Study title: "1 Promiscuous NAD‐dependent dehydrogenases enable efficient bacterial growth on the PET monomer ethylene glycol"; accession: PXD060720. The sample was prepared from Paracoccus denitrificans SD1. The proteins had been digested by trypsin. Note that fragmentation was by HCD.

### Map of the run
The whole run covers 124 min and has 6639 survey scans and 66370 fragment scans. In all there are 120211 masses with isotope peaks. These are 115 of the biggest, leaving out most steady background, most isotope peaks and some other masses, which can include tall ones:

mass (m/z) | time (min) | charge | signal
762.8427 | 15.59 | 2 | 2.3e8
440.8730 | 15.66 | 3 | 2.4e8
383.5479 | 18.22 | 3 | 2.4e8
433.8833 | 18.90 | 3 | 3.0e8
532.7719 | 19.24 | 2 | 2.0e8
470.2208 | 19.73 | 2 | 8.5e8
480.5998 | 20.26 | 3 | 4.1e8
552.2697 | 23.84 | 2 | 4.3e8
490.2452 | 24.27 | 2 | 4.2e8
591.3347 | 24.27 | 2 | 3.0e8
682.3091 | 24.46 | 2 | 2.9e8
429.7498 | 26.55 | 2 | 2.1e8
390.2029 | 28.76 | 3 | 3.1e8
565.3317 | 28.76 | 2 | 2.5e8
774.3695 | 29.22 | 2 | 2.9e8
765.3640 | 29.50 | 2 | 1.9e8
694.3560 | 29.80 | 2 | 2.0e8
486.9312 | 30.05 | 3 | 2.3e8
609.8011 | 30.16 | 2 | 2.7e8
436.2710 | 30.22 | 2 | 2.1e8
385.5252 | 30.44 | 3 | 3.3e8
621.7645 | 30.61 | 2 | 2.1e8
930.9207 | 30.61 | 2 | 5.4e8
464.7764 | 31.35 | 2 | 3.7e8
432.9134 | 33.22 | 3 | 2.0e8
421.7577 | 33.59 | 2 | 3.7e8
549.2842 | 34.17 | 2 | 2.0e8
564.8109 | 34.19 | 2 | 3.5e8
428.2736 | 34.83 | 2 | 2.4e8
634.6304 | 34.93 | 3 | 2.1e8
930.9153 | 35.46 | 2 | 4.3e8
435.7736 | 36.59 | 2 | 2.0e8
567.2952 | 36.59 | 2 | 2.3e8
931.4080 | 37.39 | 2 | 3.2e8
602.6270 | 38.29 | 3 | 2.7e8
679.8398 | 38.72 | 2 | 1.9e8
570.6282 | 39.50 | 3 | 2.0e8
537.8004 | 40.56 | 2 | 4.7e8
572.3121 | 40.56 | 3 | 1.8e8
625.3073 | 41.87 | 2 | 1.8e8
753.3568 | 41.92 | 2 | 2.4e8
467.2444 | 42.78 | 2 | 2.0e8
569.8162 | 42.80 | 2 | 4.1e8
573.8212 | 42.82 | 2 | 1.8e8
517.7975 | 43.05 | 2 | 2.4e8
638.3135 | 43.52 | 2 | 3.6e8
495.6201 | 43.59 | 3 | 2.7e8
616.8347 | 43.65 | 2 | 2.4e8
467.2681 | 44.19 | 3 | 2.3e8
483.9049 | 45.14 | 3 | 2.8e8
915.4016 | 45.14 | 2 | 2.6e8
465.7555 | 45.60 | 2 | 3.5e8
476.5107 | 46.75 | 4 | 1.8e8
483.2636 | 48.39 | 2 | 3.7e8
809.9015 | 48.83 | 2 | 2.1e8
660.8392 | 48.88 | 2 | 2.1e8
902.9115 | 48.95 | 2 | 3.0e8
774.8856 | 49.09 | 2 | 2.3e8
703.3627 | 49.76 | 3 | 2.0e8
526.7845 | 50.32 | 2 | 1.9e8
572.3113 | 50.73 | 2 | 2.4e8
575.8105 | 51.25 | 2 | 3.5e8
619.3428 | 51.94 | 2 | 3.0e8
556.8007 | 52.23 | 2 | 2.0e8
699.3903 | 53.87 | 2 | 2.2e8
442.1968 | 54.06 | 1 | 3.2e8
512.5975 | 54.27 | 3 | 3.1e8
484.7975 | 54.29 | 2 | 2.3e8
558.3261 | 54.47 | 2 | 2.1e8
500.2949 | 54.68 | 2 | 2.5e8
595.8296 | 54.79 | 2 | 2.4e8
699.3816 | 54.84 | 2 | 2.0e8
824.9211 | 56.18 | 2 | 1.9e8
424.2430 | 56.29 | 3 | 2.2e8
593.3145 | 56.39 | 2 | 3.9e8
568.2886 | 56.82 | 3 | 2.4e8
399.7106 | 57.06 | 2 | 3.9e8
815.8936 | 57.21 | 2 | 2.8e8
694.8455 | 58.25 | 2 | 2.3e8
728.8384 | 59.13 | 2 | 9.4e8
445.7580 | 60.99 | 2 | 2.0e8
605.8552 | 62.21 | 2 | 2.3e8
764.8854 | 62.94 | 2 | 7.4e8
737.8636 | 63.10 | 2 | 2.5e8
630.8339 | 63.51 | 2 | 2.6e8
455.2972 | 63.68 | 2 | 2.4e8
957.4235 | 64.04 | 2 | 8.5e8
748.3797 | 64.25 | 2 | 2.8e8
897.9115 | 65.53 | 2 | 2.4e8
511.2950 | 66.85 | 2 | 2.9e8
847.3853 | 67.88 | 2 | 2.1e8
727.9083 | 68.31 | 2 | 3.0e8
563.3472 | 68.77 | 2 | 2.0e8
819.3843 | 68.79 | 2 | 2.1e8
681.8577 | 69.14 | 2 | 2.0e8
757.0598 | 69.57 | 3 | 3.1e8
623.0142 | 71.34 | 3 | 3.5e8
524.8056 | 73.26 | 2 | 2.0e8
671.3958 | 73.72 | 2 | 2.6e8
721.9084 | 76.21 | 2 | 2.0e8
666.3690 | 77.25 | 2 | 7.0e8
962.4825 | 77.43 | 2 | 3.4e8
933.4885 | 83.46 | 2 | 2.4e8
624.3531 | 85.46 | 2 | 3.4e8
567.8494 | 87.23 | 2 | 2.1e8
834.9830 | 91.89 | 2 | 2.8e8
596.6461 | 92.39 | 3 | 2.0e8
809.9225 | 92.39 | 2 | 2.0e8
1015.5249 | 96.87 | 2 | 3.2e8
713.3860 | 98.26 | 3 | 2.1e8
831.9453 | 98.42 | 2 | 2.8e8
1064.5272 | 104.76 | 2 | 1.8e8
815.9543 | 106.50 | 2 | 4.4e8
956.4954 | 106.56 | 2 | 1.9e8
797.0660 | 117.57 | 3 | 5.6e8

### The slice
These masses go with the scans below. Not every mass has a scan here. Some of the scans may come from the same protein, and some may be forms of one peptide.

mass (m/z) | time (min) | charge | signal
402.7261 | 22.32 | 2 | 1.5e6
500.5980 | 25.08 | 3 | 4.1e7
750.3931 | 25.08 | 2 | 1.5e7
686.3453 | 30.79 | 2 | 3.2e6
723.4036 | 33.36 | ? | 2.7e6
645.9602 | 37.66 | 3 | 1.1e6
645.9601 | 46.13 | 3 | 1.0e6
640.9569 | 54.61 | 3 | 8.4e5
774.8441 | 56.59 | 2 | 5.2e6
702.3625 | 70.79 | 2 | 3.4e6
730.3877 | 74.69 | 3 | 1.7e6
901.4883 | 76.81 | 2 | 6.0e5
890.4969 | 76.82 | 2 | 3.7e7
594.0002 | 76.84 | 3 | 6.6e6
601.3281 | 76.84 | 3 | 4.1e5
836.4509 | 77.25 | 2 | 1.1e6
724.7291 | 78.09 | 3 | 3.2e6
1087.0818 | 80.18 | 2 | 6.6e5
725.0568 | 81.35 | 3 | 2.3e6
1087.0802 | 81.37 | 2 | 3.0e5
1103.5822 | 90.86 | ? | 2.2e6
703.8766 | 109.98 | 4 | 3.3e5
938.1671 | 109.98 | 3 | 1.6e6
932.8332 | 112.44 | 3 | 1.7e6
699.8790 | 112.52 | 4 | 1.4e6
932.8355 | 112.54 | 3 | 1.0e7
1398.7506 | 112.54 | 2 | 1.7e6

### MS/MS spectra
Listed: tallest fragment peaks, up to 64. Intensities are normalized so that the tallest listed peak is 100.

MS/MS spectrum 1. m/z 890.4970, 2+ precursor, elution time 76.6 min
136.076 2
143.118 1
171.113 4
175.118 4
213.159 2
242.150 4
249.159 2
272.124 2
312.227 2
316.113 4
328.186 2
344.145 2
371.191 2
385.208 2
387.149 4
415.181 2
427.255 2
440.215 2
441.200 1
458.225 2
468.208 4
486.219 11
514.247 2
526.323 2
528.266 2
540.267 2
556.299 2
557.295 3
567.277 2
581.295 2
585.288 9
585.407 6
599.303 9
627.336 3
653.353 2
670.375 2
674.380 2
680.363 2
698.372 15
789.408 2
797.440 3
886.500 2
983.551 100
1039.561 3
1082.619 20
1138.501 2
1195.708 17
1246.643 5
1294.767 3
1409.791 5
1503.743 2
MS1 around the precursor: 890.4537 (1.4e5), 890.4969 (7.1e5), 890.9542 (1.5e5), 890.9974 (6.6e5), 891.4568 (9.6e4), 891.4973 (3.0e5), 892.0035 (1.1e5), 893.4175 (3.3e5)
Marked peaks: 175.118 [y1+]; 585.407 [y5+]; 886.500 [y8+]; 983.551 [y9+]; 1082.619 [y10+]; 1195.708 [y11+]; 1294.767 [y12+]; 1409.791 [y13+]; 171.113 [b2+]; 242.150 [b3+]; 371.191 [b4+]; 486.219 [b5+]; 585.288 [b6+]; 698.372 [b7+]; 797.440 [b8+]; 468.208 [b5-H2O+]; 567.277 [b6-H2O+]; 680.363 [b7-H2O+]; 143.118 [a2+]; 458.225 [a5+]; 557.295 [a6+]; 670.375 [a7+]; 213.159 [int(VL)]; 272.124 [int(AAE)]; 312.227 [int(VLV)]; 316.113 [int(AED)]; 328.186 [int(DVL)]; 344.145 [int(EDV)]; 387.149 [int(AAED)]; 415.181 [int(AEDV)]; 427.255 [int(DVLV)]
Possible sequences:
1. VAAEDVLVPGEDVVIVR | 99%

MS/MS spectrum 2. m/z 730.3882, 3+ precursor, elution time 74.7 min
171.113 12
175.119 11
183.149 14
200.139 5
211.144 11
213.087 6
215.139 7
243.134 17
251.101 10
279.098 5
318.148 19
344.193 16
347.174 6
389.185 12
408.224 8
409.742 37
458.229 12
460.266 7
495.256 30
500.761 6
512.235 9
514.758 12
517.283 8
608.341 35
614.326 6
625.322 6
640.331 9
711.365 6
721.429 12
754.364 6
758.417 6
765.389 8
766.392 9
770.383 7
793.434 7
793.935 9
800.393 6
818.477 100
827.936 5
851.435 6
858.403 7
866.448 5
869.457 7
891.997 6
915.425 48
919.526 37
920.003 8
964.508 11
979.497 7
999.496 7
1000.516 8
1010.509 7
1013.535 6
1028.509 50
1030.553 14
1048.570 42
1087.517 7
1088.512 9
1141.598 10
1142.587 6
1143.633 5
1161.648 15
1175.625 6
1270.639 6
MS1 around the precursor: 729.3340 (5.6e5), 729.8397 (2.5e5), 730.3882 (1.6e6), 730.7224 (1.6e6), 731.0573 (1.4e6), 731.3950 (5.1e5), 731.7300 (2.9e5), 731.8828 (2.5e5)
Marked peaks: 408.224 [y3+]; 495.256 [y4+]; 608.341 [y5+]; 721.429 [y6+]; 818.477 [y7+]; 409.742 [y7++]; 919.526 [y8+]; 460.266 [y8++]; 1048.570 [y9+]; 1161.648 [y10+]; 171.113 [b2+]; 318.148 [b3+]; 389.185 [b4+]; 517.283 [b5+]; 915.425 [b9+]; 1028.509 [b10+]; 514.758 [b10++]; 1141.598 [b11+]; 1270.639 [b12+]; 1030.553 [y9-H2O+]; 1143.633 [y10-H2O+]; 827.936 [y15-H2O++]; 964.508 [b10-CH4SO+]; 1000.516 [a10+]; 183.149 [int(PI-CO)]; 200.139 [int(AK)]; 211.144 [int(PI)]; 213.087 [int(PN[Deamidated])]; 215.139 [int(EI-CO)]; 243.134 [int(EI)]; 347.174 [int(M[Oxidation]AK)]; 512.235 [int(PN[Deamidated]GEI)]; 625.322 [int(PN[Deamidated]GEII)]
Possible sequences:
1. GLM[Oxidation]AKPN[Deamidated]GEIIETPIISNFK | 90%

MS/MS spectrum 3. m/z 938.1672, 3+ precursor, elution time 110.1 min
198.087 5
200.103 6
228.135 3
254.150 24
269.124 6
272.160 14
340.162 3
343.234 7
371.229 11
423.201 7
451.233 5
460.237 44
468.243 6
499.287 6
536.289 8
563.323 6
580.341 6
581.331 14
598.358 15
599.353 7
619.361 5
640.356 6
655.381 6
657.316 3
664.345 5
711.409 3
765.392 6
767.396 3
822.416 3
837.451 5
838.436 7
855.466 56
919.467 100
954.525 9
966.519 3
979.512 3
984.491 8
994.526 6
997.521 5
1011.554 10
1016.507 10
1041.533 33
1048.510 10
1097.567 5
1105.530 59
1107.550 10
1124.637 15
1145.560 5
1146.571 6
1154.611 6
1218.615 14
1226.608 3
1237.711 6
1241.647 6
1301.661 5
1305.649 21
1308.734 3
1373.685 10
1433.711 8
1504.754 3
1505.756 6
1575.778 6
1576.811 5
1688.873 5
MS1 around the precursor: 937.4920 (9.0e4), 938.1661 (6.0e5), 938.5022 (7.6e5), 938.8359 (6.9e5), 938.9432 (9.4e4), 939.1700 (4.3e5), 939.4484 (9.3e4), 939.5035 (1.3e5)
Marked peaks: 423.201 [y3+]; 536.289 [y4+]; 664.345 [y5+]; 765.392 [y6+]; 822.416 [y7+]; 919.467 [y8+]; 460.237 [y8++]; 1048.510 [y9+]; 1105.530 [y10+]; 1218.615 [y11+]; 1305.649 [y12+]; 1433.711 [y13+]; 1504.754 [y14+]; 1575.778 [y15+]; 1688.873 [y16+]; 979.512 [y19++]; 272.160 [b3+]; 371.229 [b4+]; 598.358 [b6+]; 655.381 [b7+]; 855.466 [b9+]; 954.525 [b10+]; 1011.554 [b11+]; 1124.637 [b12+]; 1237.711 [b13+]; 451.233 [y8-H2O++]; 1041.533 [y10-CH4SO+]; 1154.611 [y11-CH4SO+]; 1241.647 [y12-CH4SO+]; 254.150 [b3-H2O+]; 468.243 [b5-NH3+]; 580.341 [b6-H2O+]; 581.331 [b6-NH3+]; 767.396 [b8-NH3+]; 837.451 [b9-H2O+]; 838.436 [b9-NH3+]; 994.526 [b11-NH3+]; 343.234 [a4+]; 200.103 [int(AQ)]; 228.135 [int(NI)]
Possible sequences:
1. GTLVNIGEAVGIIAAQSIGEPGTQLTM[Oxidation]R | 99%

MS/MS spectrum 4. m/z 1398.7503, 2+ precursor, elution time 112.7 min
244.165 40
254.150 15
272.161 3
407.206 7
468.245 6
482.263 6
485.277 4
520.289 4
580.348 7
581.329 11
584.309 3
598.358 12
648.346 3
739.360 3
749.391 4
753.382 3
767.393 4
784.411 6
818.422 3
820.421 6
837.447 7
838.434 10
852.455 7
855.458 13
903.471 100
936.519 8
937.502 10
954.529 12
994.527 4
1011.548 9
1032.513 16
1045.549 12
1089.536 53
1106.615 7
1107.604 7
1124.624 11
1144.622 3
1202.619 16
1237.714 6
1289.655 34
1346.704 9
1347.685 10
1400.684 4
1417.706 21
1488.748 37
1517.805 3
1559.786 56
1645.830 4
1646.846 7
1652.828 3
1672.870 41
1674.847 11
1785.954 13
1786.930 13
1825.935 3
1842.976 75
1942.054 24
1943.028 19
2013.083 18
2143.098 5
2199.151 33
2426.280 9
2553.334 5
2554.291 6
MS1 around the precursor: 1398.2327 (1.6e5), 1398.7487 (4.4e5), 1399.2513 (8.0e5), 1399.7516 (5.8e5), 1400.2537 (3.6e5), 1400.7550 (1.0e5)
Compared with scan 3, the neutral mass is about 15.99 Da lighter. Shared peaks include that scan's b3+, b6+, b9+, b10+, b11+, b12+ and b13+. Moved by the same mass: that scan's y3+ to 407.206, y4+ to 520.289, y5+ to 648.346, y6+ to 749.391, y8+ to 903.471.
Marked peaks: 407.206 [y3+]; 520.289 [y4+]; 648.346 [y5+]; 749.391 [y6+]; 903.471 [y8+]; 1032.513 [y9+]; 1089.536 [y10+]; 1202.619 [y11+]; 1289.655 [y12+]; 1417.706 [y13+]; 1488.748 [y14+]; 1559.786 [y15+]; 1672.870 [y16+]; 1785.954 [y17+]; 1842.976 [y18+]; 1942.054 [y19+]; 2013.083 [y20+]; 2199.151 [y22+]; 2426.280 [y24+]; 272.161 [b3+]; 485.277 [b5+]; 598.358 [b6+]; 784.411 [b8+]; 855.458 [b9+]; 954.529 [b10+]; 1011.548 [b11+]; 1124.624 [b12+]; 1237.714 [b13+]; 1400.684 [y13-NH3+]; 1825.935 [y18-NH3+]; 254.150 [b3-H2O+]; 468.245 [b5-NH3+]; 580.348 [b6-H2O+]; 581.329 [b6-NH3+]; 767.393 [b8-NH3+]; 837.447 [b9-H2O+]; 838.434 [b9-NH3+]; 936.519 [b10-H2O+]; 937.502 [b10-NH3+]; 994.527 [b11-NH3+]; 1106.615 [b12-H2O+]; 1107.604 [b12-NH3+]; 244.165 [a3+]
Possible sequences:
1. GTLVNIGEAVGIIAAQSIGEPGTQLTMR | 99%
Probably mixed in: VPLGNEQINAIEAVAMVGGLSTSLADPK, charge 2, m/z 1397.74; its peaks: 818.422 [y8+]; 1045.549 [y11+]; 1144.622 [y12+]; 1346.704 [y14+]

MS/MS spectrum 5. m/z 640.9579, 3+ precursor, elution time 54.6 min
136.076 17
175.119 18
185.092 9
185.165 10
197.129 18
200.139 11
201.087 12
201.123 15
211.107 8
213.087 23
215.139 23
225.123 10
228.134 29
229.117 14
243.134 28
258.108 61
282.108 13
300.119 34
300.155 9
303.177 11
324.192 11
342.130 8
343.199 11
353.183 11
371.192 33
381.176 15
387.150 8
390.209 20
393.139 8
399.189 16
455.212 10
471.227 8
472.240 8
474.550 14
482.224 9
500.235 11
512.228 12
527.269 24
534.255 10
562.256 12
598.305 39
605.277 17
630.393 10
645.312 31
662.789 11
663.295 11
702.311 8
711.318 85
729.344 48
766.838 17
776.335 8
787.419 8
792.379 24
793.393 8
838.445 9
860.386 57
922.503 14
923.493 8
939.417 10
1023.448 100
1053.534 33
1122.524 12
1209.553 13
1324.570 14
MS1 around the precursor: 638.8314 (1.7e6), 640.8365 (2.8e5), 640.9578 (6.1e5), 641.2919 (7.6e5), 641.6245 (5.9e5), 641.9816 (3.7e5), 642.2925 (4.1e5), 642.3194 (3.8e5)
Marked peaks: 175.119 [y1+]; 303.177 [y3+]; 390.209 [y4+]; 527.269 [y5+]; 598.305 [y6+]; 729.344 [y7+]; 860.386 [y8+]; 1023.448 [y9+]; 512.228 [y9++]; 1122.524 [y10+]; 1209.553 [y11+]; 605.277 [y11++]; 1324.570 [y12+]; 662.789 [y12++]; 711.318 [y13++]; 258.108 [b3+]; 371.192 [b4+]; 500.235 [b5+]; 702.311 [y13-H2O++]; 766.838 [y14-H2O++]; 353.183 [b4-H2O+]; 482.224 [b5-H2O+]; 343.199 [a4+]; 472.240 [a5+]; 185.092 [int(PN[Deamidated]-CO)]; 201.087 [int(AE)]; 213.087 [int(PN[Deamidated])]; 215.139 [int(EL-CO)]; 225.123 [int(EL-H2O)]; 243.134 [int(EL)]; 282.108 [int(PN[Deamidated]S-H2O)]; 300.119 [int(PN[Deamidated]S)]; 342.130 [int(EPN[Deamidated])]; 399.189 [int(PN[Deamidated]SV)]; 455.212 [int(LEPN[Deamidated])]; 136.076 [imm(Y)]; 663.295 [y12++ isotope]
Possible sequences:
1. GAELEPN[Deamidated]SVYMMAHSGAR | 99%

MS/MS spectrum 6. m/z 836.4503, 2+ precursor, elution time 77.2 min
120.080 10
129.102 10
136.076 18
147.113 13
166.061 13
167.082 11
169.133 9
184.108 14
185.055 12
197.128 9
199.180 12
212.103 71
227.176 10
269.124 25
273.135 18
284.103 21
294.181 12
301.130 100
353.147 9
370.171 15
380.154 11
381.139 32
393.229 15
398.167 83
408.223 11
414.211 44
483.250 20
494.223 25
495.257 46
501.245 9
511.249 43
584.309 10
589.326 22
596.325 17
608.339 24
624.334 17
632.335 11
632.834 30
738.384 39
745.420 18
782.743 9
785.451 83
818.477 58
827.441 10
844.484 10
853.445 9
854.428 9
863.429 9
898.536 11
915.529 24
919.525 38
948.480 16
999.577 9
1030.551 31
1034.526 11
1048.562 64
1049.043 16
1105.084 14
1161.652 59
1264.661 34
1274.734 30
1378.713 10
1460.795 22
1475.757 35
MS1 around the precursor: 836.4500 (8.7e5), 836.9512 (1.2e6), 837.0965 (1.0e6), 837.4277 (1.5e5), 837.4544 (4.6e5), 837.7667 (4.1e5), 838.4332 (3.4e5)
Compared with scan 2, this peptide measures about 517.26 Da lighter. Shared peaks include scan 2's y3+, y4+, y5+, y7+, y8+, y9+ and y10+. Moved by the same mass: that scan's b9+ to 398.167 (b4+ here), b10+ to 511.249 (b5+ here), b11+ to 624.334 (b6+ here).
Marked peaks: 147.113 [y1+]; 294.181 [y2+]; 408.223 [y3+]; 495.257 [y4+]; 608.339 [y5+]; 818.477 [y7+]; 919.525 [y8+]; 1048.562 [y9+]; 1161.652 [y10+]; 1274.734 [y11+]; 1460.795 [y13+]; 212.103 [b2+]; 269.124 [b3+]; 398.167 [b4+]; 511.249 [b5+]; 624.334 [b6+]; 854.428 [b8+]; 1378.713 [b13+]; 129.102 [y1-H2O+]; 1030.551 [y9-H2O+]; 380.154 [b4-H2O+]; 381.139 [b4-NH3+]; 494.223 [b5-NH3+]; 184.108 [a2+]; 370.171 [a4+]; 827.441 [precursor-H2O++]; 199.180 [int(II-CO)]; 227.176 [int(II)]; 120.080 [imm(F)]
Possible sequences:
1. PNGEIIETPIISNFK | 99%

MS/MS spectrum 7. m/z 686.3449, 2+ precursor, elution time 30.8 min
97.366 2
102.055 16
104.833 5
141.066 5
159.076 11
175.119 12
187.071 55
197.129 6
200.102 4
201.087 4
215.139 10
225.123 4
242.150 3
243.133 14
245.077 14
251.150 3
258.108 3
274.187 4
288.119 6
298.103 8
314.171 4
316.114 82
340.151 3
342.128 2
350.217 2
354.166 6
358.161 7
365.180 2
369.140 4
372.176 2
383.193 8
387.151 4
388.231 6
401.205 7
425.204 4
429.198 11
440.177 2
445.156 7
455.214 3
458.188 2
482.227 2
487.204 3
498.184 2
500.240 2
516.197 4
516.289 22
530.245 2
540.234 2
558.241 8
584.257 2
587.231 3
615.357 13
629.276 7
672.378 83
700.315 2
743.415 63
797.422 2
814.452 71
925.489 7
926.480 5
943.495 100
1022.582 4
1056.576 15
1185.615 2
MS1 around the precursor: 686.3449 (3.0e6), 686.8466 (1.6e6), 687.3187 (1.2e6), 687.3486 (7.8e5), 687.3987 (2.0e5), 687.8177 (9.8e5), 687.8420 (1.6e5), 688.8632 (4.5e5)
Marked peaks: 175.119 [y1+]; 274.187 [y2+]; 388.231 [y3+]; 516.289 [y4+]; 615.357 [y5+]; 672.378 [y6+]; 743.415 [y7+]; 814.452 [y8+]; 943.495 [y9+]; 1056.576 [y10+]; 1185.615 [y11+]; 187.071 [b2+]; 316.114 [b3+]; 429.198 [b4+]; 558.241 [b5+]; 629.276 [b6+]; 700.315 [b7+]; 797.422 [y8-NH3+]; 925.489 [y9-H2O+]; 298.103 [b3-H2O+]; 540.234 [b5-H2O+]; 159.076 [a2+]; 288.119 [a3+]; 401.205 [a4+]; 530.245 [a5+]; 200.102 [int(AAG)]; 201.087 [int(EA)]; 215.139 [int(EI-CO)]; 225.123 [int(EI-H2O)]; 243.133 [int(EI)]; 245.077 [int(DE)]; 314.171 [int(IEA)]; 340.151 [int(DEI-H2O)]; 354.166 [int(EIE-H2O)]; 358.161 [int(DEI)]; 372.176 [int(EIE)]; 487.204 [int(DEIE)]; 102.055 [imm(E)]
Possible sequences:
1. ADEIEAAGVQNVR | 99%

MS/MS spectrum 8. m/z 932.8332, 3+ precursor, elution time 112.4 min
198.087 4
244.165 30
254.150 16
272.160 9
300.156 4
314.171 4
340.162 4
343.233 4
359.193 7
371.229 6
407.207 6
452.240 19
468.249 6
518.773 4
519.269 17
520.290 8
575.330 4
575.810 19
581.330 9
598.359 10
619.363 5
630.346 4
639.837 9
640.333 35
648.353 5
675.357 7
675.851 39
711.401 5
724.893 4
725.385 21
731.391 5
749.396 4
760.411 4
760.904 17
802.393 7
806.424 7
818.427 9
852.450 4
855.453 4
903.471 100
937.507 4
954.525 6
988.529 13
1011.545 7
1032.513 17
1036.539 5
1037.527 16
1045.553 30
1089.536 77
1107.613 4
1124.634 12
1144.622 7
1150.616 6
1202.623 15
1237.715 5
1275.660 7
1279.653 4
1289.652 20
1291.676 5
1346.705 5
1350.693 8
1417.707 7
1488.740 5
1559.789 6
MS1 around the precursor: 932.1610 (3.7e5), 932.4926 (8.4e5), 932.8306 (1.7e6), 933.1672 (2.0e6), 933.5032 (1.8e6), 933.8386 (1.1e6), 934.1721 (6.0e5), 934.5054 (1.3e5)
The same neutral mass as scan 4, at another charge and at about the same time. The peaks in common include that scan's y8+, y9+, y10+, y11+, y12+, y13+, y14+ and y15+.
Marked peaks: 407.207 [y3+]; 520.290 [y4+]; 648.353 [y5+]; 749.396 [y6+]; 806.424 [y7+]; 903.471 [y8+]; 452.240 [y8++]; 1032.513 [y9+]; 1089.536 [y10+]; 1202.623 [y11+]; 1289.652 [y12+]; 1417.707 [y13+]; 1488.740 [y14+]; 1559.789 [y15+]; 272.160 [b3+]; 371.229 [b4+]; 598.359 [b6+]; 855.453 [b9+]; 954.525 [b10+]; 1011.545 [b11+]; 1124.634 [b12+]; 1237.715 [b13+]; 731.391 [y6-H2O+]; 254.150 [b3-H2O+]; 468.249 [b5-NH3+]; 581.330 [b6-NH3+]; 937.507 [b10-NH3+]; 1107.613 [b12-NH3+]; 244.165 [a3+]; 343.233 [a4+]; 300.156 [int(IGE)]
Possible sequences:
1. GTLVNIGEAVGIIAAQSIGEPGTQLTMR | 99%
Probably mixed in: VPLGNEQINAIEAVAMVGGLSTSLADPK, charge 3, m/z 932.16; its peaks: 359.193 [y3+]; 630.346 [y6+]; 818.427 [y8+]; 988.529 [y10+]; 1036.539 [b10+]; 1045.553 [y11+]; 1144.622 [y12+]; 1275.660 [y13+]; 1346.705 [y14+]

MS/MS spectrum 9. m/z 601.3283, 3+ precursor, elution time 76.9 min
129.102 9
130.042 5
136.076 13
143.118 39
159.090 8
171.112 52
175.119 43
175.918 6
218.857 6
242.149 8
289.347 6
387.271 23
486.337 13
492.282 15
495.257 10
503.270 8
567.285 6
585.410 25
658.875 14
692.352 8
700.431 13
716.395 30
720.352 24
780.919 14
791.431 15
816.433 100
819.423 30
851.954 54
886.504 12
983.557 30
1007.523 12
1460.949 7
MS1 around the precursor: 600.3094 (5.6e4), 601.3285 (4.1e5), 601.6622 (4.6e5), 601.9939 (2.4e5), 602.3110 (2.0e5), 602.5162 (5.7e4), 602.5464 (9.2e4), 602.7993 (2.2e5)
Relative to scan 1, the neutral mass is about 21.98 Da heavier. Recurring here: scan 1's b2+, b3+, y1+, y5+, y8+ and y9+. Moved by the same mass: scan 1's b7+ to 720.352, b8+ to 819.423.
Marked peaks: 175.119 [y1+]; 387.271 [y3+]; 486.337 [y4+]; 585.410 [y5+]; 700.431 [y6+]; 886.504 [y8+]; 983.557 [y9+]; 492.282 [y9++]; 716.395 [y13++]; 780.919 [y14++]; 816.433 [y15++]; 851.954 [y16++]; 171.112 [b2+]; 242.149 [b3+]; 720.352 [b7+]; 819.423 [b8+]; 143.118 [a2+]; 791.431 [a8+]
Possible sequences:
1. VAAEDVLVPGEDVVIVR, carrying a sodium ion in place of a proton (+21.982 Da) at an undetermined site | 90%

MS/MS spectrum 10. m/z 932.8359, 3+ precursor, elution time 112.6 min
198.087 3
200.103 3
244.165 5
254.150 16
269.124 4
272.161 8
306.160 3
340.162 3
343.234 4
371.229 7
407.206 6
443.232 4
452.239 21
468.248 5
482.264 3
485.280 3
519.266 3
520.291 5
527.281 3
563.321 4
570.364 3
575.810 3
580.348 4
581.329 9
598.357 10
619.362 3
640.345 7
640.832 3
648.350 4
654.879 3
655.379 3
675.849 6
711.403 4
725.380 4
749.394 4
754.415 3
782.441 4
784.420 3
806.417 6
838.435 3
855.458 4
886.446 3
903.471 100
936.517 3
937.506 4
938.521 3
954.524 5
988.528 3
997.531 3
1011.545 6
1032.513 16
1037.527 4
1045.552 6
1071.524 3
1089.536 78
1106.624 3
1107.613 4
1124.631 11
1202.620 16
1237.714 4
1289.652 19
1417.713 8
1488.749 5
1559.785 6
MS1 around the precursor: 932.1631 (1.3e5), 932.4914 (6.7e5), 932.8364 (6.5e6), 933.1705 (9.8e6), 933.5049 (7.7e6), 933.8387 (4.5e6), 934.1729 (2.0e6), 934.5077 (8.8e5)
The same neutral mass as scan 4, at another charge and at about the same time. The peaks in common include scan 4's y8+, y9+, y10+, y11+, y12+, y13+, y14+ and y15+.
Marked peaks: 306.160 [y2+]; 407.206 [y3+]; 520.291 [y4+]; 648.350 [y5+]; 749.394 [y6+]; 806.417 [y7+]; 903.471 [y8+]; 452.239 [y8++]; 1032.513 [y9+]; 1089.536 [y10+]; 1202.620 [y11+]; 1289.652 [y12+]; 1417.713 [y13+]; 1488.749 [y14+]; 1559.785 [y15+]; 272.161 [b3+]; 371.229 [b4+]; 598.357 [b6+]; 655.379 [b7+]; 784.420 [b8+]; 855.458 [b9+]; 954.524 [b10+]; 1011.545 [b11+]; 1124.631 [b12+]; 1237.714 [b13+]; 886.446 [y8-NH3+]; 443.232 [y8-H2O++]; 1071.524 [y10-H2O+]; 254.150 [b3-H2O+]; 468.248 [b5-NH3+]; 580.348 [b6-H2O+]; 581.329 [b6-NH3+]; 838.435 [b9-NH3+]; 936.517 [b10-H2O+]; 937.506 [b10-NH3+]; 1106.624 [b12-H2O+]; 1107.613 [b12-NH3+]; 244.165 [a3+]; 343.234 [a4+]; 570.364 [a6+]; 200.103 [int(AQ)]
Possible sequences:
1. GTLVNIGEAVGIIAAQSIGEPGTQLTMR | 99%

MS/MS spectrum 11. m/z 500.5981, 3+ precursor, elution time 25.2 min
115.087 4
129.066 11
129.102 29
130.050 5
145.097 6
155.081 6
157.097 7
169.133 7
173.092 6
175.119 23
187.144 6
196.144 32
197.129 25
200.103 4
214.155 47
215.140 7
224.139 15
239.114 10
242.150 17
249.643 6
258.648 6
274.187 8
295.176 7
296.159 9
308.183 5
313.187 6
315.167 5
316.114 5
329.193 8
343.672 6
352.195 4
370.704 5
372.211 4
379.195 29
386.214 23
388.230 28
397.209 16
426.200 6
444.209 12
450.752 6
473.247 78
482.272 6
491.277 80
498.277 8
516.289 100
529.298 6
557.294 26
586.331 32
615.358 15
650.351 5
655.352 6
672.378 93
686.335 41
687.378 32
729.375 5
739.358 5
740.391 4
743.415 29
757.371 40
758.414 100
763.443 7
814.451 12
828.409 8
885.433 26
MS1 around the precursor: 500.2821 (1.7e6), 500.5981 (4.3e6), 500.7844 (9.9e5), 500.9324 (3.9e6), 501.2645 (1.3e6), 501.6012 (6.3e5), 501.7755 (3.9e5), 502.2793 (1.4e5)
Against scan 7, this peptide measures about 128.10 Da heavier. Shared peaks include scan 7's y1+, y2+, y3+, y4+, y5+, y6+, y7+ and y8+. Shifted by that mass: scan 7's b2+ to 315.167 (b3+ here), b3+ to 444.209 (b4+ here), b4+ to 557.294 (b5+ here), b5+ to 686.335 (b6+ here), b6+ to 757.371 (b7+ here).
Marked peaks: 175.119 [y1+]; 274.187 [y2+]; 388.230 [y3+]; 516.289 [y4+]; 258.648 [y4++]; 615.358 [y5+]; 308.183 [y5++]; 672.378 [y6+]; 743.415 [y7+]; 372.211 [y7++]; 814.451 [y8+]; 315.167 [b3+]; 444.209 [b4+]; 557.294 [b5+]; 686.335 [b6+]; 343.672 [b6++]; 757.371 [b7+]; 828.409 [b8+]; 885.433 [b9+]; 498.277 [y4-H2O+]; 655.352 [y6-NH3+]; 426.200 [b4-H2O+]; 739.358 [b7-H2O+]; 529.298 [a5+]; 729.375 [a7+]; 129.066 [int(AG)]; 129.102 [int(GV-CO)]; 157.097 [int(GV)]; 200.103 [int(AAG)]; 316.114 [int(ADE)]
Possible sequences:
1. KADEIEAAGVQNVR | 99%
Probably mixed in: QIATLSGPGR, charge 2, m/z 500.28; its peaks: 242.150 [b2+]; 313.187 [b3+]; 329.193 [y3+]; 386.214 [y4+]; 473.247 [y5+]; 586.331 [y6+]; 687.378 [y7+]; 758.414 [y8+]

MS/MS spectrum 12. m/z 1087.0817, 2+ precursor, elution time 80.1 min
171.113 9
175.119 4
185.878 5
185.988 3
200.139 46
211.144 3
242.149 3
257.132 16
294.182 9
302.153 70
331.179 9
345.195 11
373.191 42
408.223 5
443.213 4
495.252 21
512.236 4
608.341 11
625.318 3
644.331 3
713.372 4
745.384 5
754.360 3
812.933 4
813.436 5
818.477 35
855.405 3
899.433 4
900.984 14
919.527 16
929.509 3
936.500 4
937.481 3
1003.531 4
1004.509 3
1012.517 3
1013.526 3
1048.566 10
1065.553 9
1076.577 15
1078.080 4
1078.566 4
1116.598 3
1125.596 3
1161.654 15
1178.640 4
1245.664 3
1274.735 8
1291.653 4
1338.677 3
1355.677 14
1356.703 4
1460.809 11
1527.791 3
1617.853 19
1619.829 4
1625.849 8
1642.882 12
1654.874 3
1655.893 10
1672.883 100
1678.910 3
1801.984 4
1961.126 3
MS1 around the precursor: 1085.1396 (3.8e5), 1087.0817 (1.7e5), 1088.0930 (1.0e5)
Compared with scan 2, this peptide measures about 15.99 Da lighter. Recurring here: that scan's b2+, y3+, y4+, y5+, y7+, y8+, y9+ and y10+. Shifted by that mass: scan 2's b3+ to 302.153, b4+ to 373.191, b9+ to 899.433, b10+ to 1012.517, b11+ to 1125.596.
Marked peaks: 294.182 [y2+]; 408.223 [y3+]; 495.252 [y4+]; 608.341 [y5+]; 818.477 [y7+]; 919.527 [y8+]; 1048.566 [y9+]; 1161.654 [y10+]; 1274.735 [y11+]; 1460.809 [y13+]; 1672.883 [y15+]; 900.984 [y16++]; 936.500 [y17++]; 171.113 [b2+]; 302.153 [b3+]; 373.191 [b4+]; 713.372 [b7+]; 899.433 [b9+]; 1012.517 [b10+]; 1125.596 [b11+]; 1355.677 [b13+]; 1678.910 [b16+]; 1654.874 [y15-H2O+]; 1338.677 [b13-NH3+]; 345.195 [a4+]; 1078.080 [precursor-H2O++]; 1078.566 [precursor-NH3++]; 200.139 [int(AK)]; 211.144 [int(PI)]; 331.179 [int(MAK)]; 512.236 [int(PN[Deamidated]GEI)]; 625.318 [int(PN[Deamidated]GEII)]; 1013.526 [b10+ isotope]
Possible sequences:
1. GLMAKPN[Deamidated]GEIIETPIISNFK | 98%

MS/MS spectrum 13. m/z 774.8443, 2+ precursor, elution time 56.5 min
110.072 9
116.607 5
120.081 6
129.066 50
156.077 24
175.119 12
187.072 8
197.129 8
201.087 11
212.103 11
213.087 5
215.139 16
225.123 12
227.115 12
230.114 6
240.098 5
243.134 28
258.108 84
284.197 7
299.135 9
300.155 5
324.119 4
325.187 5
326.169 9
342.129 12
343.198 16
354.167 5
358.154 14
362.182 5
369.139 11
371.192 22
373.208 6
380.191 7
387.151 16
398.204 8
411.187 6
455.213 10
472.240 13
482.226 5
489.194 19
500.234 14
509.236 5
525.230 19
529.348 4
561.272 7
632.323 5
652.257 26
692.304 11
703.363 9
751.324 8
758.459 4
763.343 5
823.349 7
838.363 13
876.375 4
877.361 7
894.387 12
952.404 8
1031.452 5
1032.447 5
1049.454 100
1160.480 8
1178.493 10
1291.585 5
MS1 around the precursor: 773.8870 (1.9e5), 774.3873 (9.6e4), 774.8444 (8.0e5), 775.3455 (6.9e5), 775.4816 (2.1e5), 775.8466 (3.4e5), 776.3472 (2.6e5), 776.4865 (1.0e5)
Against scan 5, the neutral mass is about 372.18 Da lighter. The peaks in common include scan 5's b3+, b4+ and b5+. Shifted by that mass, divided by the ion's charge: that scan's y12+ to 952.404 (y8+ here), y13++ to 525.230 (y9++ here).
Marked peaks: 156.077 [y1+]; 227.115 [y2+]; 358.154 [y3+]; 489.194 [y4+]; 652.257 [y5+]; 751.324 [y6+]; 838.363 [y7+]; 952.404 [y8+]; 1049.454 [y9+]; 525.230 [y9++]; 1178.493 [y10+]; 1291.585 [y11+]; 129.066 [b2+]; 258.108 [b3+]; 371.192 [b4+]; 500.234 [b5+]; 1031.452 [y9-H2O+]; 1160.480 [y10-H2O+]; 240.098 [b3-H2O+]; 482.226 [b5-H2O+]; 230.114 [a3+]; 343.198 [a4+]; 472.240 [a5+]; 201.087 [int(AE)]; 212.103 [int(PN)]; 215.139 [int(EL-CO)]; 225.123 [int(EL-H2O)]; 243.134 [int(EL)]; 299.135 [int(PNS)]; 398.204 [int(PNSV)]; 692.304 [int(PNSVYM)]; 110.072 [imm(H)]; 1032.447 [y9-H2O+ isotope]
Possible sequences:
1. GAELEPNSVYMMAH | 99%

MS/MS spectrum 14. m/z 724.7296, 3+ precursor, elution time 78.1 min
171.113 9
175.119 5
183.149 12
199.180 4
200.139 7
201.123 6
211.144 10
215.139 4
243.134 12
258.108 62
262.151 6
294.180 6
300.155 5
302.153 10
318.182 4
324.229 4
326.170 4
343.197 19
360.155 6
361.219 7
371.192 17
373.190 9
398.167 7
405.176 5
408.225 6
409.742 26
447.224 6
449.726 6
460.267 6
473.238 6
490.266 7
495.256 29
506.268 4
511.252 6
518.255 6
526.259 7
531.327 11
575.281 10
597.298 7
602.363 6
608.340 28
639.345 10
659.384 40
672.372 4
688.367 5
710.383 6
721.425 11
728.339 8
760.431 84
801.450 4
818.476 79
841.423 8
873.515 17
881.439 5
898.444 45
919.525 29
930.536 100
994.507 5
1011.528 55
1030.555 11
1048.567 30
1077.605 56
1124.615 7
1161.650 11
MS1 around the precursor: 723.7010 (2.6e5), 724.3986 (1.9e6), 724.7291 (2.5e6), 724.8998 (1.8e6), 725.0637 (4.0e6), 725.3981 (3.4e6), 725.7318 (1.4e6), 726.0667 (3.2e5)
Against scan 12, this peptide measures about 0.98 Da lighter. The peaks in common include scan 12's y2+, y3+, y4+, y5+, y7+, y8+, y9+ and y10+. Shifted by that mass: scan 12's b9+ to 898.444, b10+ to 1011.528, b11+ to 1124.615.
Marked peaks: 294.180 [y2+]; 408.225 [y3+]; 495.256 [y4+]; 608.340 [y5+]; 721.425 [y6+]; 361.219 [y6++]; 818.476 [y7+]; 409.742 [y7++]; 919.525 [y8+]; 460.267 [y8++]; 1048.567 [y9+]; 1161.650 [y10+]; 171.113 [b2+]; 302.153 [b3+]; 373.190 [b4+]; 898.444 [b9+]; 449.726 [b9++]; 1011.528 [b10+]; 506.268 [b10++]; 1124.615 [b11+]; 801.450 [y7-NH3+]; 1030.555 [y9-H2O+]; 994.507 [b10-NH3+]; 183.149 [int(PI-CO)]; 200.139 [int(AK)]; 201.123 [int(IS)]; 211.144 [int(PI)]; 215.139 [int(EI-CO)]; 243.134 [int(EI)]; 300.155 [int(GEI)]; 324.229 [int(PII)]; 398.167 [int(PNGE)]; 511.252 [int(PNGEI)]; 672.372 [int(PIISNF)]
Possible sequences:
1. GLMAKPNGEIIETPIISNFK | 99%

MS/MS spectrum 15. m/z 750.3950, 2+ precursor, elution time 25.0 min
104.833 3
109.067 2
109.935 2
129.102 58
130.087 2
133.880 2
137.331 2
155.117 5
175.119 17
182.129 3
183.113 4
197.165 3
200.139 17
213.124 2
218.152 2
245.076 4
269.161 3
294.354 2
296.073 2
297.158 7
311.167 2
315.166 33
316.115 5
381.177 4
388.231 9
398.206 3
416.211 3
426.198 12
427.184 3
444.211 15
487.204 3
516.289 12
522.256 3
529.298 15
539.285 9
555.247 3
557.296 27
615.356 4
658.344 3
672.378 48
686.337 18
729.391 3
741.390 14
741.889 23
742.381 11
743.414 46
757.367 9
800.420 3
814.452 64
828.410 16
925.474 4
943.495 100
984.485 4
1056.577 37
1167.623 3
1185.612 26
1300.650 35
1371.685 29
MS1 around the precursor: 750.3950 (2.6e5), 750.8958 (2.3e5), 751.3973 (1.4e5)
Same neutral mass as scan 11, in a different charge state and at about the same time. The peaks in common include scan 11's b8+, y1+, y3+, y4+, y5+, y6+, y7+ and y8+.
Marked peaks: 175.119 [y1+]; 388.231 [y3+]; 516.289 [y4+]; 615.356 [y5+]; 672.378 [y6+]; 743.414 [y7+]; 814.452 [y8+]; 943.495 [y9+]; 1056.577 [y10+]; 1185.612 [y11+]; 1300.650 [y12+]; 1371.685 [y13+]; 200.139 [b2+]; 315.166 [b3+]; 444.211 [b4+]; 557.296 [b5+]; 686.337 [b6+]; 757.367 [b7+]; 828.410 [b8+]; 182.129 [b2-H2O+]; 183.113 [b2-NH3+]; 297.158 [b3-H2O+]; 426.198 [b4-H2O+]; 427.184 [b4-NH3+]; 539.285 [b5-H2O+]; 416.211 [a4+]; 529.298 [a5+]; 658.344 [a6+]; 741.390 [precursor-H2O++]; 245.076 [int(DE)]; 316.115 [int(ADE)]; 487.204 [int(DEIE)]; 741.889 [precursor-H2O++ isotope]
Possible sequences:
1. KADEIEAAGVQNVR | 99%

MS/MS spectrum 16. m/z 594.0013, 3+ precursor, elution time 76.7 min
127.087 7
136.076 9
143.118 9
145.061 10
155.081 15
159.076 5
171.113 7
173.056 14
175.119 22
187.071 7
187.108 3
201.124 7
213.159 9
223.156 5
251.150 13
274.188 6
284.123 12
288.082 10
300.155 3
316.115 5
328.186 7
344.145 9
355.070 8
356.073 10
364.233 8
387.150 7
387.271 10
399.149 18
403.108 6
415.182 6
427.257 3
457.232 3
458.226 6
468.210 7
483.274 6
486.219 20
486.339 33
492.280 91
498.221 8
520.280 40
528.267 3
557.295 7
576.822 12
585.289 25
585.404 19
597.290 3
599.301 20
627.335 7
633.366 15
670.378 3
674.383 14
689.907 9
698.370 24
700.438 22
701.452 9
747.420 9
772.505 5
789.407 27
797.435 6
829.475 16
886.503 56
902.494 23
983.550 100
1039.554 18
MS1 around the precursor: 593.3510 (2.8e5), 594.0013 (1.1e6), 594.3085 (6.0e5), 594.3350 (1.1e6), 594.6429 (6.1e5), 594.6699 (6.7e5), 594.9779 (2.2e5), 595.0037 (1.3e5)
The same neutral mass as scan 1, in a different charge state and at about the same time. The peaks in common include scan 1's b5+, b6+, b7+, b8+, y1+, y5+, y8+ and y9+.
Marked peaks: 175.119 [y1+]; 274.188 [y2+]; 387.271 [y3+]; 486.339 [y4+]; 585.404 [y5+]; 700.438 [y6+]; 829.475 [y7+]; 886.503 [y8+]; 983.550 [y9+]; 492.280 [y9++]; 171.113 [b2+]; 486.219 [b5+]; 585.289 [b6+]; 698.370 [b7+]; 797.435 [b8+]; 483.274 [y9-H2O++]; 468.210 [b5-H2O+]; 143.118 [a2+]; 458.226 [a5+]; 557.295 [a6+]; 670.378 [a7+]; 127.087 [int(PG-CO)]; 155.081 [int(PG)]; 159.076 [int(GE-CO)]; 187.071 [int(GE)]; 213.159 [int(VL)]; 284.123 [int(PGE)]; 316.115 [int(AED)]; 328.186 [int(DVL)]; 344.145 [int(EDV)]; 387.150 [int(AAED)]; 399.149 [int(PGED)]; 415.182 [int(AEDV)]; 427.257 [int(DVLV)]; 457.232 [int(EDVL)]; 498.221 [int(PGEDV)]; 597.290 [int(PGEDVV)]
Possible sequences:
1. VAAEDVLVPGEDVVIVR | 99%

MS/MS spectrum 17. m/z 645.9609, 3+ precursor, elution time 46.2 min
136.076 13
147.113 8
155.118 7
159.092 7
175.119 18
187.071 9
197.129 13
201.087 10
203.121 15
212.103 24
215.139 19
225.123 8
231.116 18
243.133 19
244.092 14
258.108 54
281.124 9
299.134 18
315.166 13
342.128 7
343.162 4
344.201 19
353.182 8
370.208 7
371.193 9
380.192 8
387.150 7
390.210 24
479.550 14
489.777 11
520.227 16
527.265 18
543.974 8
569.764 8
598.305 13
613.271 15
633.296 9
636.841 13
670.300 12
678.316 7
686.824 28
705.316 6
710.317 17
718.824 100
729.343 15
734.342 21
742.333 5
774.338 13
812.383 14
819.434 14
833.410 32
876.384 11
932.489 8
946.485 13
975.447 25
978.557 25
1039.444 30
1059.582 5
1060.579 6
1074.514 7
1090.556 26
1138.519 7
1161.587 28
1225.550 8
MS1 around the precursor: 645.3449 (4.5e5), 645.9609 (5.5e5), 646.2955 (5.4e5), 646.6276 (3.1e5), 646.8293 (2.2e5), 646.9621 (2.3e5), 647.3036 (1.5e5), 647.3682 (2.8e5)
Compared with scan 5, this peptide measures about 15.01 Da heavier. The peaks in common include that scan's b3+, b4+, y1+, y4+, y5+, y6+ and y7+. Shifted by that mass, divided by the ion's charge: scan 5's y12++ to 670.300, y13++ to 718.824.
Marked peaks: 175.119 [y1+]; 390.210 [y4+]; 527.265 [y5+]; 598.305 [y6+]; 729.343 [y7+]; 876.384 [y8+]; 1039.444 [y9+]; 520.227 [y9++]; 1138.519 [y10+]; 569.764 [y10++]; 1225.550 [y11+]; 613.271 [y11++]; 670.300 [y12++]; 718.824 [y13++]; 258.108 [b3+]; 371.193 [b4+]; 812.383 [y8-CH4SO+]; 975.447 [y9-CH4SO+]; 1074.514 [y10-CH4SO+]; 686.824 [y13-CH4SO++]; 710.317 [y13-NH3++]; 774.338 [y14-H2O++]; 353.182 [b4-H2O+]; 201.087 [int(AE)]; 212.103 [int(PN)]; 215.139 [int(EL-CO)]; 225.123 [int(EL-H2O)]; 243.133 [int(EL)]; 281.124 [int(PNS-H2O)]; 299.134 [int(PNS)]; 136.076 [imm(Y)]
Possible sequences:
1. GAELEPNSVYM[Oxidation]MAHSGAR | 95%

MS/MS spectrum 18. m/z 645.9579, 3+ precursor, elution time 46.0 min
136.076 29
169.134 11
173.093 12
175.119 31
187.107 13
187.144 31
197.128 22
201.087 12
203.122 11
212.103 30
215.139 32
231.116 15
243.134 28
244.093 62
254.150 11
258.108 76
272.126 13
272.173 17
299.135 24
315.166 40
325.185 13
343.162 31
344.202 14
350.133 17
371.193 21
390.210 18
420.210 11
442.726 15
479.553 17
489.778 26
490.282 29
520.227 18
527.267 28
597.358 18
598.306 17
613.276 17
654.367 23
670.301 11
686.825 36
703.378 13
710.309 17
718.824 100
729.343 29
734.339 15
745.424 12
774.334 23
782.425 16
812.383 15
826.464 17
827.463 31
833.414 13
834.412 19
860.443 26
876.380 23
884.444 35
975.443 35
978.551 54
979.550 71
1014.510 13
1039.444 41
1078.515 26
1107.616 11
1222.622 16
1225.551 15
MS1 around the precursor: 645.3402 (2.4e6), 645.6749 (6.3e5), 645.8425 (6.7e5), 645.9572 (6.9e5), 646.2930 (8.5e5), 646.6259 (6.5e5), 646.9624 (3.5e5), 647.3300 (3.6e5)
Same precursor as scan 17 and at about the same time. The peaks in common include scan 17's y7+, y8+, y9+, y9++, y11+, y11++, y12++ and y13++.
Marked peaks: 175.119 [y1+]; 390.210 [y4+]; 527.267 [y5+]; 598.306 [y6+]; 729.343 [y7+]; 876.380 [y8+]; 1039.444 [y9+]; 520.227 [y9++]; 1225.551 [y11+]; 613.276 [y11++]; 670.301 [y12++]; 718.824 [y13++]; 258.108 [b3+]; 371.193 [b4+]; 812.383 [y8-CH4SO+]; 975.443 [y9-CH4SO+]; 686.825 [y13-CH4SO++]; 710.309 [y13-NH3++]; 774.334 [y14-H2O++]; 299.135 [int(PNS)]; 136.076 [imm(Y)]
Possible sequences:
1. GAELEPNSVYM[Oxidation]MAHSGAR | 90%
2. GAELEPNSVYMM[Oxidation]AHSGAR | 5%
The fragments leave the site open.

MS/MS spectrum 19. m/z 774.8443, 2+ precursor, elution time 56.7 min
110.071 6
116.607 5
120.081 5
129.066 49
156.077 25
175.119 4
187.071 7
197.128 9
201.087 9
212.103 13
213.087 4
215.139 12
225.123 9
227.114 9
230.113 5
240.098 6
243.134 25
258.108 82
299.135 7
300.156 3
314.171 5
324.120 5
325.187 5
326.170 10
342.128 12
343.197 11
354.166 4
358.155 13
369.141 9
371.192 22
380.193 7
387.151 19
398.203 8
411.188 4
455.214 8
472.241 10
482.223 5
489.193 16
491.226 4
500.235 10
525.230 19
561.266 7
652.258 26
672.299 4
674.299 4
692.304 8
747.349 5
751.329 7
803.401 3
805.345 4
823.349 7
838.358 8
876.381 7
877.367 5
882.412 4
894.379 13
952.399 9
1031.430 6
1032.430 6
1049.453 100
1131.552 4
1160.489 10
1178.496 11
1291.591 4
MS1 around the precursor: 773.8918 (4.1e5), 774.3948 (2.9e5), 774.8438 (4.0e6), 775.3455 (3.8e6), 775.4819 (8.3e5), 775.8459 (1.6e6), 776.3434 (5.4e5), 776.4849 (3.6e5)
The same precursor as scan 13 and at about the same time. Recurring here: scan 13's y5+, y6+, y7+, y8+, y9+, y9++, y10+ and y11+.
Marked peaks: 156.077 [y1+]; 227.114 [y2+]; 358.155 [y3+]; 489.193 [y4+]; 652.258 [y5+]; 751.329 [y6+]; 838.358 [y7+]; 952.399 [y8+]; 1049.453 [y9+]; 525.230 [y9++]; 1178.496 [y10+]; 1291.591 [y11+]; 129.066 [b2+]; 258.108 [b3+]; 371.192 [b4+]; 500.235 [b5+]; 1032.430 [y9-NH3+]; 1160.489 [y10-H2O+]; 240.098 [b3-H2O+]; 482.223 [b5-H2O+]; 230.113 [a3+]; 343.197 [a4+]; 472.241 [a5+]; 201.087 [int(AE)]; 212.103 [int(PN)]; 215.139 [int(EL-CO)]; 225.123 [int(EL-H2O)]; 243.134 [int(EL)]; 299.135 [int(PNS)]; 314.171 [int(AEL)]; 398.203 [int(PNSV)]; 561.266 [int(PNSVY)]; 692.304 [int(PNSVYM)]; 110.071 [imm(H)]
Possible sequences:
1. GAELEPNSVYMMAH | 99%

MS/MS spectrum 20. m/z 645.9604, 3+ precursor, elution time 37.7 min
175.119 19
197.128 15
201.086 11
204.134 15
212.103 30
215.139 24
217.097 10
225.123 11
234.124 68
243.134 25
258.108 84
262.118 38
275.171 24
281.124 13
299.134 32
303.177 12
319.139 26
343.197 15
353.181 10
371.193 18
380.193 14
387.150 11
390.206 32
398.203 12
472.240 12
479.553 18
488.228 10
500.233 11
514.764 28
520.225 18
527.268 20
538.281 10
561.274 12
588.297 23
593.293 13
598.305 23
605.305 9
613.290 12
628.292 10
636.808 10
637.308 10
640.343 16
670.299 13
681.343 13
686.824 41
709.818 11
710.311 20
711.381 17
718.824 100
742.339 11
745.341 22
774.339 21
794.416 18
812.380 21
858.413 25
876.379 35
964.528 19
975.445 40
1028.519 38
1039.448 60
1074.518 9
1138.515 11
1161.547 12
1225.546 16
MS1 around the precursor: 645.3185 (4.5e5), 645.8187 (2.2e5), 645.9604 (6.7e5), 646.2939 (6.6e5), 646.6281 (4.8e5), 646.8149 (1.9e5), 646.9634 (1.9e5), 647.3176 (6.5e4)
The same precursor as scan 17, but 9 min earlier. A modification may sit on another residue here, which would move the fragments between the two sites. Shared peaks include scan 17's y6+, y8+, y9+, y9++, y10+, y11+, y12++ and y13++.
Marked peaks: 175.119 [y1+]; 303.177 [y3+]; 390.206 [y4+]; 527.268 [y5+]; 598.305 [y6+]; 745.341 [y7+]; 876.379 [y8+]; 1039.448 [y9+]; 520.225 [y9++]; 1138.515 [y10+]; 1225.546 [y11+]; 670.299 [y12++]; 718.824 [y13++]; 258.108 [b3+]; 371.193 [b4+]; 500.233 [b5+]; 681.343 [y7-CH4SO+]; 812.380 [y8-CH4SO+]; 975.445 [y9-CH4SO+]; 488.228 [y9-CH4SO++]; 1074.518 [y10-CH4SO+]; 1161.547 [y11-CH4SO+]; 686.824 [y13-CH4SO++]; 709.818 [y13-H2O++]; 710.311 [y13-NH3++]; 774.339 [y14-H2O++]; 353.181 [b4-H2O+]; 343.197 [a4+]; 472.240 [a5+]; 281.124 [int(PNS-H2O)]; 299.134 [int(PNS)]; 398.203 [int(PNSV)]
Possible sequences:
1. GAELEPNSVYMM[Oxidation]AHSGAR | 98%
Probably mixed in: NFGIM[Oxidation]AHIDAGK, charge 2, m/z 645.32; its peaks: 204.134 [y2+]; 262.118 [b2+]; 275.171 [y3+]; 319.139 [b3+]; 640.343 [y6+]; 711.381 [y7+]; 858.413 [y8+]; 1028.519 [y10+]

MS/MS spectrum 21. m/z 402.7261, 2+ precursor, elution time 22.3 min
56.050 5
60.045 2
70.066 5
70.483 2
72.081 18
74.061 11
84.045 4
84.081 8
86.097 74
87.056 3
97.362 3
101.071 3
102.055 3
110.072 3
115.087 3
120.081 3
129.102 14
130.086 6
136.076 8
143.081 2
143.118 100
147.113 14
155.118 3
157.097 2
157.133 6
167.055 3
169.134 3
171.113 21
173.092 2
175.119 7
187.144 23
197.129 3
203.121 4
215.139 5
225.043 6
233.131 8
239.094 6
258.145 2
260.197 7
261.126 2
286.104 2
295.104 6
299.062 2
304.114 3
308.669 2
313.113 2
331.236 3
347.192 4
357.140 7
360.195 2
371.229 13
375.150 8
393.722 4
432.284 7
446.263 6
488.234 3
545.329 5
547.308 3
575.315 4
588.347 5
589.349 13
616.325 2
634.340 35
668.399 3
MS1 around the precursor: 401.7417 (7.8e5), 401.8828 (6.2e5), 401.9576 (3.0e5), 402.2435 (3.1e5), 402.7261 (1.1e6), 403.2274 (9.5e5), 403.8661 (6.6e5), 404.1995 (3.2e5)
Marked peaks: 147.113 [y1+]; 260.197 [y2+]; 331.236 [y3+]; 432.284 [y4+]; 547.308 [y5+]; 634.340 [y6+]; 171.113 [b2+]; 258.145 [b3+]; 129.102 [y1-H2O+]; 130.086 [y1-NH3+]; 616.325 [y6-H2O+]; 308.669 [y6-H2O++]; 143.118 [a2+]; 393.722 [precursor-H2O++]; 173.092 [int(TA)]; 286.104 [int(SDT-H2O)]; 304.114 [int(SDT)]; 375.150 [int(SDTA)]; 60.045 [imm(S)]; 74.061 [imm(T)]; 84.081 [imm(K-NH3)]; 86.097 [imm(L/I)]
Possible sequences:
1. GLSDTALK | 99%

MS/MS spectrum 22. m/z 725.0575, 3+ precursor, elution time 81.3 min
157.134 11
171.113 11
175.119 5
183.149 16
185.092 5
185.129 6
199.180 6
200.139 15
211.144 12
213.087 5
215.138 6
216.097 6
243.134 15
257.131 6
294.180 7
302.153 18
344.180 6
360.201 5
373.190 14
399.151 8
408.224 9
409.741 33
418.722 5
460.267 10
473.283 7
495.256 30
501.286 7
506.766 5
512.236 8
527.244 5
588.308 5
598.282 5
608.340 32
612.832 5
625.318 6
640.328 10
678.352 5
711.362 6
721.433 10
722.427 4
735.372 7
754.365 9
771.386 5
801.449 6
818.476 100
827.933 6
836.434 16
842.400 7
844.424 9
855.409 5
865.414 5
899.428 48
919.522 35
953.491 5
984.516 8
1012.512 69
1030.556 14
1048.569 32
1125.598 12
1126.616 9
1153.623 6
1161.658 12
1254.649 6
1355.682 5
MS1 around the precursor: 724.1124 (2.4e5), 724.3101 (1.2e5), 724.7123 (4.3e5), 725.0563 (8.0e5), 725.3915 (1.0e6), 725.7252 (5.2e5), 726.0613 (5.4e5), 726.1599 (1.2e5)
Same neutral mass as scan 12, in a different charge state. The peaks in common include that scan's y2+, y3+, y4+, y5+, y7+, y8+, y9+ and y10+.
Marked peaks: 294.180 [y2+]; 408.224 [y3+]; 495.256 [y4+]; 608.340 [y5+]; 818.476 [y7+]; 409.741 [y7++]; 919.522 [y8+]; 460.267 [y8++]; 1048.569 [y9+]; 1161.658 [y10+]; 171.113 [b2+]; 302.153 [b3+]; 373.190 [b4+]; 501.286 [b5+]; 899.428 [b9+]; 1012.512 [b10+]; 1125.598 [b11+]; 1254.649 [b12+]; 1355.682 [b13+]; 678.352 [b13++]; 801.449 [y7-NH3+]; 1030.556 [y9-H2O+]; 827.933 [y15-H2O++]; 984.516 [a10+]; 183.149 [int(PI-CO)]; 185.092 [int(PN[Deamidated]-CO)]; 200.139 [int(AK)]; 211.144 [int(PI)]; 213.087 [int(PN[Deamidated])]; 215.138 [int(EI-CO)]; 243.134 [int(EI)]; 344.180 [int(IET)]; 399.151 [int(PN[Deamidated]GE)]; 512.236 [int(PN[Deamidated]GEI)]; 625.318 [int(PN[Deamidated]GEII)]
Possible sequences:
1. GLMAKPN[Deamidated]GEIIETPIISNFK | 90%

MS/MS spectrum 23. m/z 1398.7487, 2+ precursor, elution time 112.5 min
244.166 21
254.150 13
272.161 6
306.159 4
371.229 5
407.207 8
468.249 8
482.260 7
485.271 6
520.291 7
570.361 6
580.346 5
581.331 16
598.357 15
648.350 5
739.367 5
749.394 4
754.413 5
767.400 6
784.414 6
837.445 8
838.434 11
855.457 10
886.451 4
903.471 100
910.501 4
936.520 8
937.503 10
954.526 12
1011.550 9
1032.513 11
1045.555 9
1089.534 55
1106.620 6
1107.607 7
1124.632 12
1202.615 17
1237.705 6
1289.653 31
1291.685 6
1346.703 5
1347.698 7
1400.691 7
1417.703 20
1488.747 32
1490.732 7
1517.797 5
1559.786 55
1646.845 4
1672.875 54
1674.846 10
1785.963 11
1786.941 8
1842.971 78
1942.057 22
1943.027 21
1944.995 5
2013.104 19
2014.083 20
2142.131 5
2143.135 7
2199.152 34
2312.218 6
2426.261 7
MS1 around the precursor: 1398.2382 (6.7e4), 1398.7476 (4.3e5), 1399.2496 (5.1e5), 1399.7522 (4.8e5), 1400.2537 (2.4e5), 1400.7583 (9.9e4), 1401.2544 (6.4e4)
Same neutral mass as scan 10, at another charge and at about the same time. The peaks in common include scan 10's y8+, y9+, y10+, y11+, y12+, y13+, y14+ and y15+.
Marked peaks: 306.159 [y2+]; 407.207 [y3+]; 520.291 [y4+]; 648.350 [y5+]; 749.394 [y6+]; 903.471 [y8+]; 1032.513 [y9+]; 1089.534 [y10+]; 1202.615 [y11+]; 1289.653 [y12+]; 1417.703 [y13+]; 1488.747 [y14+]; 1559.786 [y15+]; 1672.875 [y16+]; 1785.963 [y17+]; 1842.971 [y18+]; 1942.057 [y19+]; 2013.104 [y20+]; 2142.131 [y21+]; 2199.152 [y22+]; 2312.218 [y23+]; 2426.261 [y24+]; 272.161 [b3+]; 371.229 [b4+]; 485.271 [b5+]; 598.357 [b6+]; 784.414 [b8+]; 855.457 [b9+]; 954.526 [b10+]; 1011.550 [b11+]; 1124.632 [b12+]; 1237.705 [b13+]; 886.451 [y8-NH3+]; 1400.691 [y13-NH3+]; 254.150 [b3-H2O+]; 468.249 [b5-NH3+]; 580.346 [b6-H2O+]; 581.331 [b6-NH3+]; 767.400 [b8-NH3+]; 837.445 [b9-H2O+]; 838.434 [b9-NH3+]; 936.520 [b10-H2O+]; 937.503 [b10-NH3+]; 1106.620 [b12-H2O+]; 1107.607 [b12-NH3+]; 244.166 [a3+]; 570.361 [a6+]; 2143.135 [y21+ isotope]
Possible sequences:
1. GTLVNIGEAVGIIAAQSIGEPGTQLTMR | 99%

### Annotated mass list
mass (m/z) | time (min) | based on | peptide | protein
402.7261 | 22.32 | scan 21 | GLSDTALK | rpoC
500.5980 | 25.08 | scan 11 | KADEIEAAGVQNVR | rpoC
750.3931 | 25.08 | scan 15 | KADEIEAAGVQNVR | rpoC
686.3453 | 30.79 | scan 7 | ADEIEAAGVQNVR | rpoC
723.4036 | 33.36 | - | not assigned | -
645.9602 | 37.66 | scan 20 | GAELEPNSVYMM[Oxidation]AHSGAR | rpoC
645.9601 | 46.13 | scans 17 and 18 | GAELEPNSVYM[Oxidation]MAHSGAR | rpoC
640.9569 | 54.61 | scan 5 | GAELEPN[Deamidated]SVYMMAHSGAR | rpoC
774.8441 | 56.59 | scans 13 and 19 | GAELEPNSVYMMAH | rpoC
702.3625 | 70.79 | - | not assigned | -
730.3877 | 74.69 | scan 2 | GLM[Oxidation]AKPN[Deamidated]GEIIETPIISNFK | rpoC
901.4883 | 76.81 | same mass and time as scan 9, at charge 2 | VAAEDVLVPGEDVVIVR with a sodium ion in place of a proton (+21.982 Da); the site is not settled | rpoC
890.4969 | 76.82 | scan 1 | VAAEDVLVPGEDVVIVR | rpoC
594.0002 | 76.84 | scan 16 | VAAEDVLVPGEDVVIVR | rpoC
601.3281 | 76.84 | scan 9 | VAAEDVLVPGEDVVIVR with a sodium ion in place of a proton (+21.982 Da); the site is not settled | rpoC
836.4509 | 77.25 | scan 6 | PNGEIIETPIISNFK | rpoC
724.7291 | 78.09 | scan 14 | GLMAKPNGEIIETPIISNFK | rpoC
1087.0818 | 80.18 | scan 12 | GLMAKPN[Deamidated]GEIIETPIISNFK | rpoC
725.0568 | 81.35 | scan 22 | GLMAKPN[Deamidated]GEIIETPIISNFK | rpoC
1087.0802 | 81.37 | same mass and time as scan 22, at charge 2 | GLMAKPN[Deamidated]GEIIETPIISNFK | rpoC
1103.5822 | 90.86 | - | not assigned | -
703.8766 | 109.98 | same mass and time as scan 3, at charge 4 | GTLVNIGEAVGIIAAQSIGEPGTQLTM[Oxidation]R | rpoC
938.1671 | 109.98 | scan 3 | GTLVNIGEAVGIIAAQSIGEPGTQLTM[Oxidation]R | rpoC
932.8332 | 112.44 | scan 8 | GTLVNIGEAVGIIAAQSIGEPGTQLTMR | rpoC
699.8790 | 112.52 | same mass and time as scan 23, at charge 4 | GTLVNIGEAVGIIAAQSIGEPGTQLTMR | rpoC
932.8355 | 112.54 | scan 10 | GTLVNIGEAVGIIAAQSIGEPGTQLTMR | rpoC
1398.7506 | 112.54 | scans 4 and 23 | GTLVNIGEAVGIIAAQSIGEPGTQLTMR | rpoC

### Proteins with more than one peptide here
- Scans 1, 2, 3, 4, 5, 6, 7, 8, 9, 10, 11, 12, 13, 14, 15, 16, 17, 18, 19, 20, 21, 22 and 23: 9 peptides of DNA-directed RNA polymerase subunit beta' (rpoC, A1B017). These scans cover residues 711-728, 742-761, 779-786, 840-856, 865-878 and 903-930 of its 1402 residues.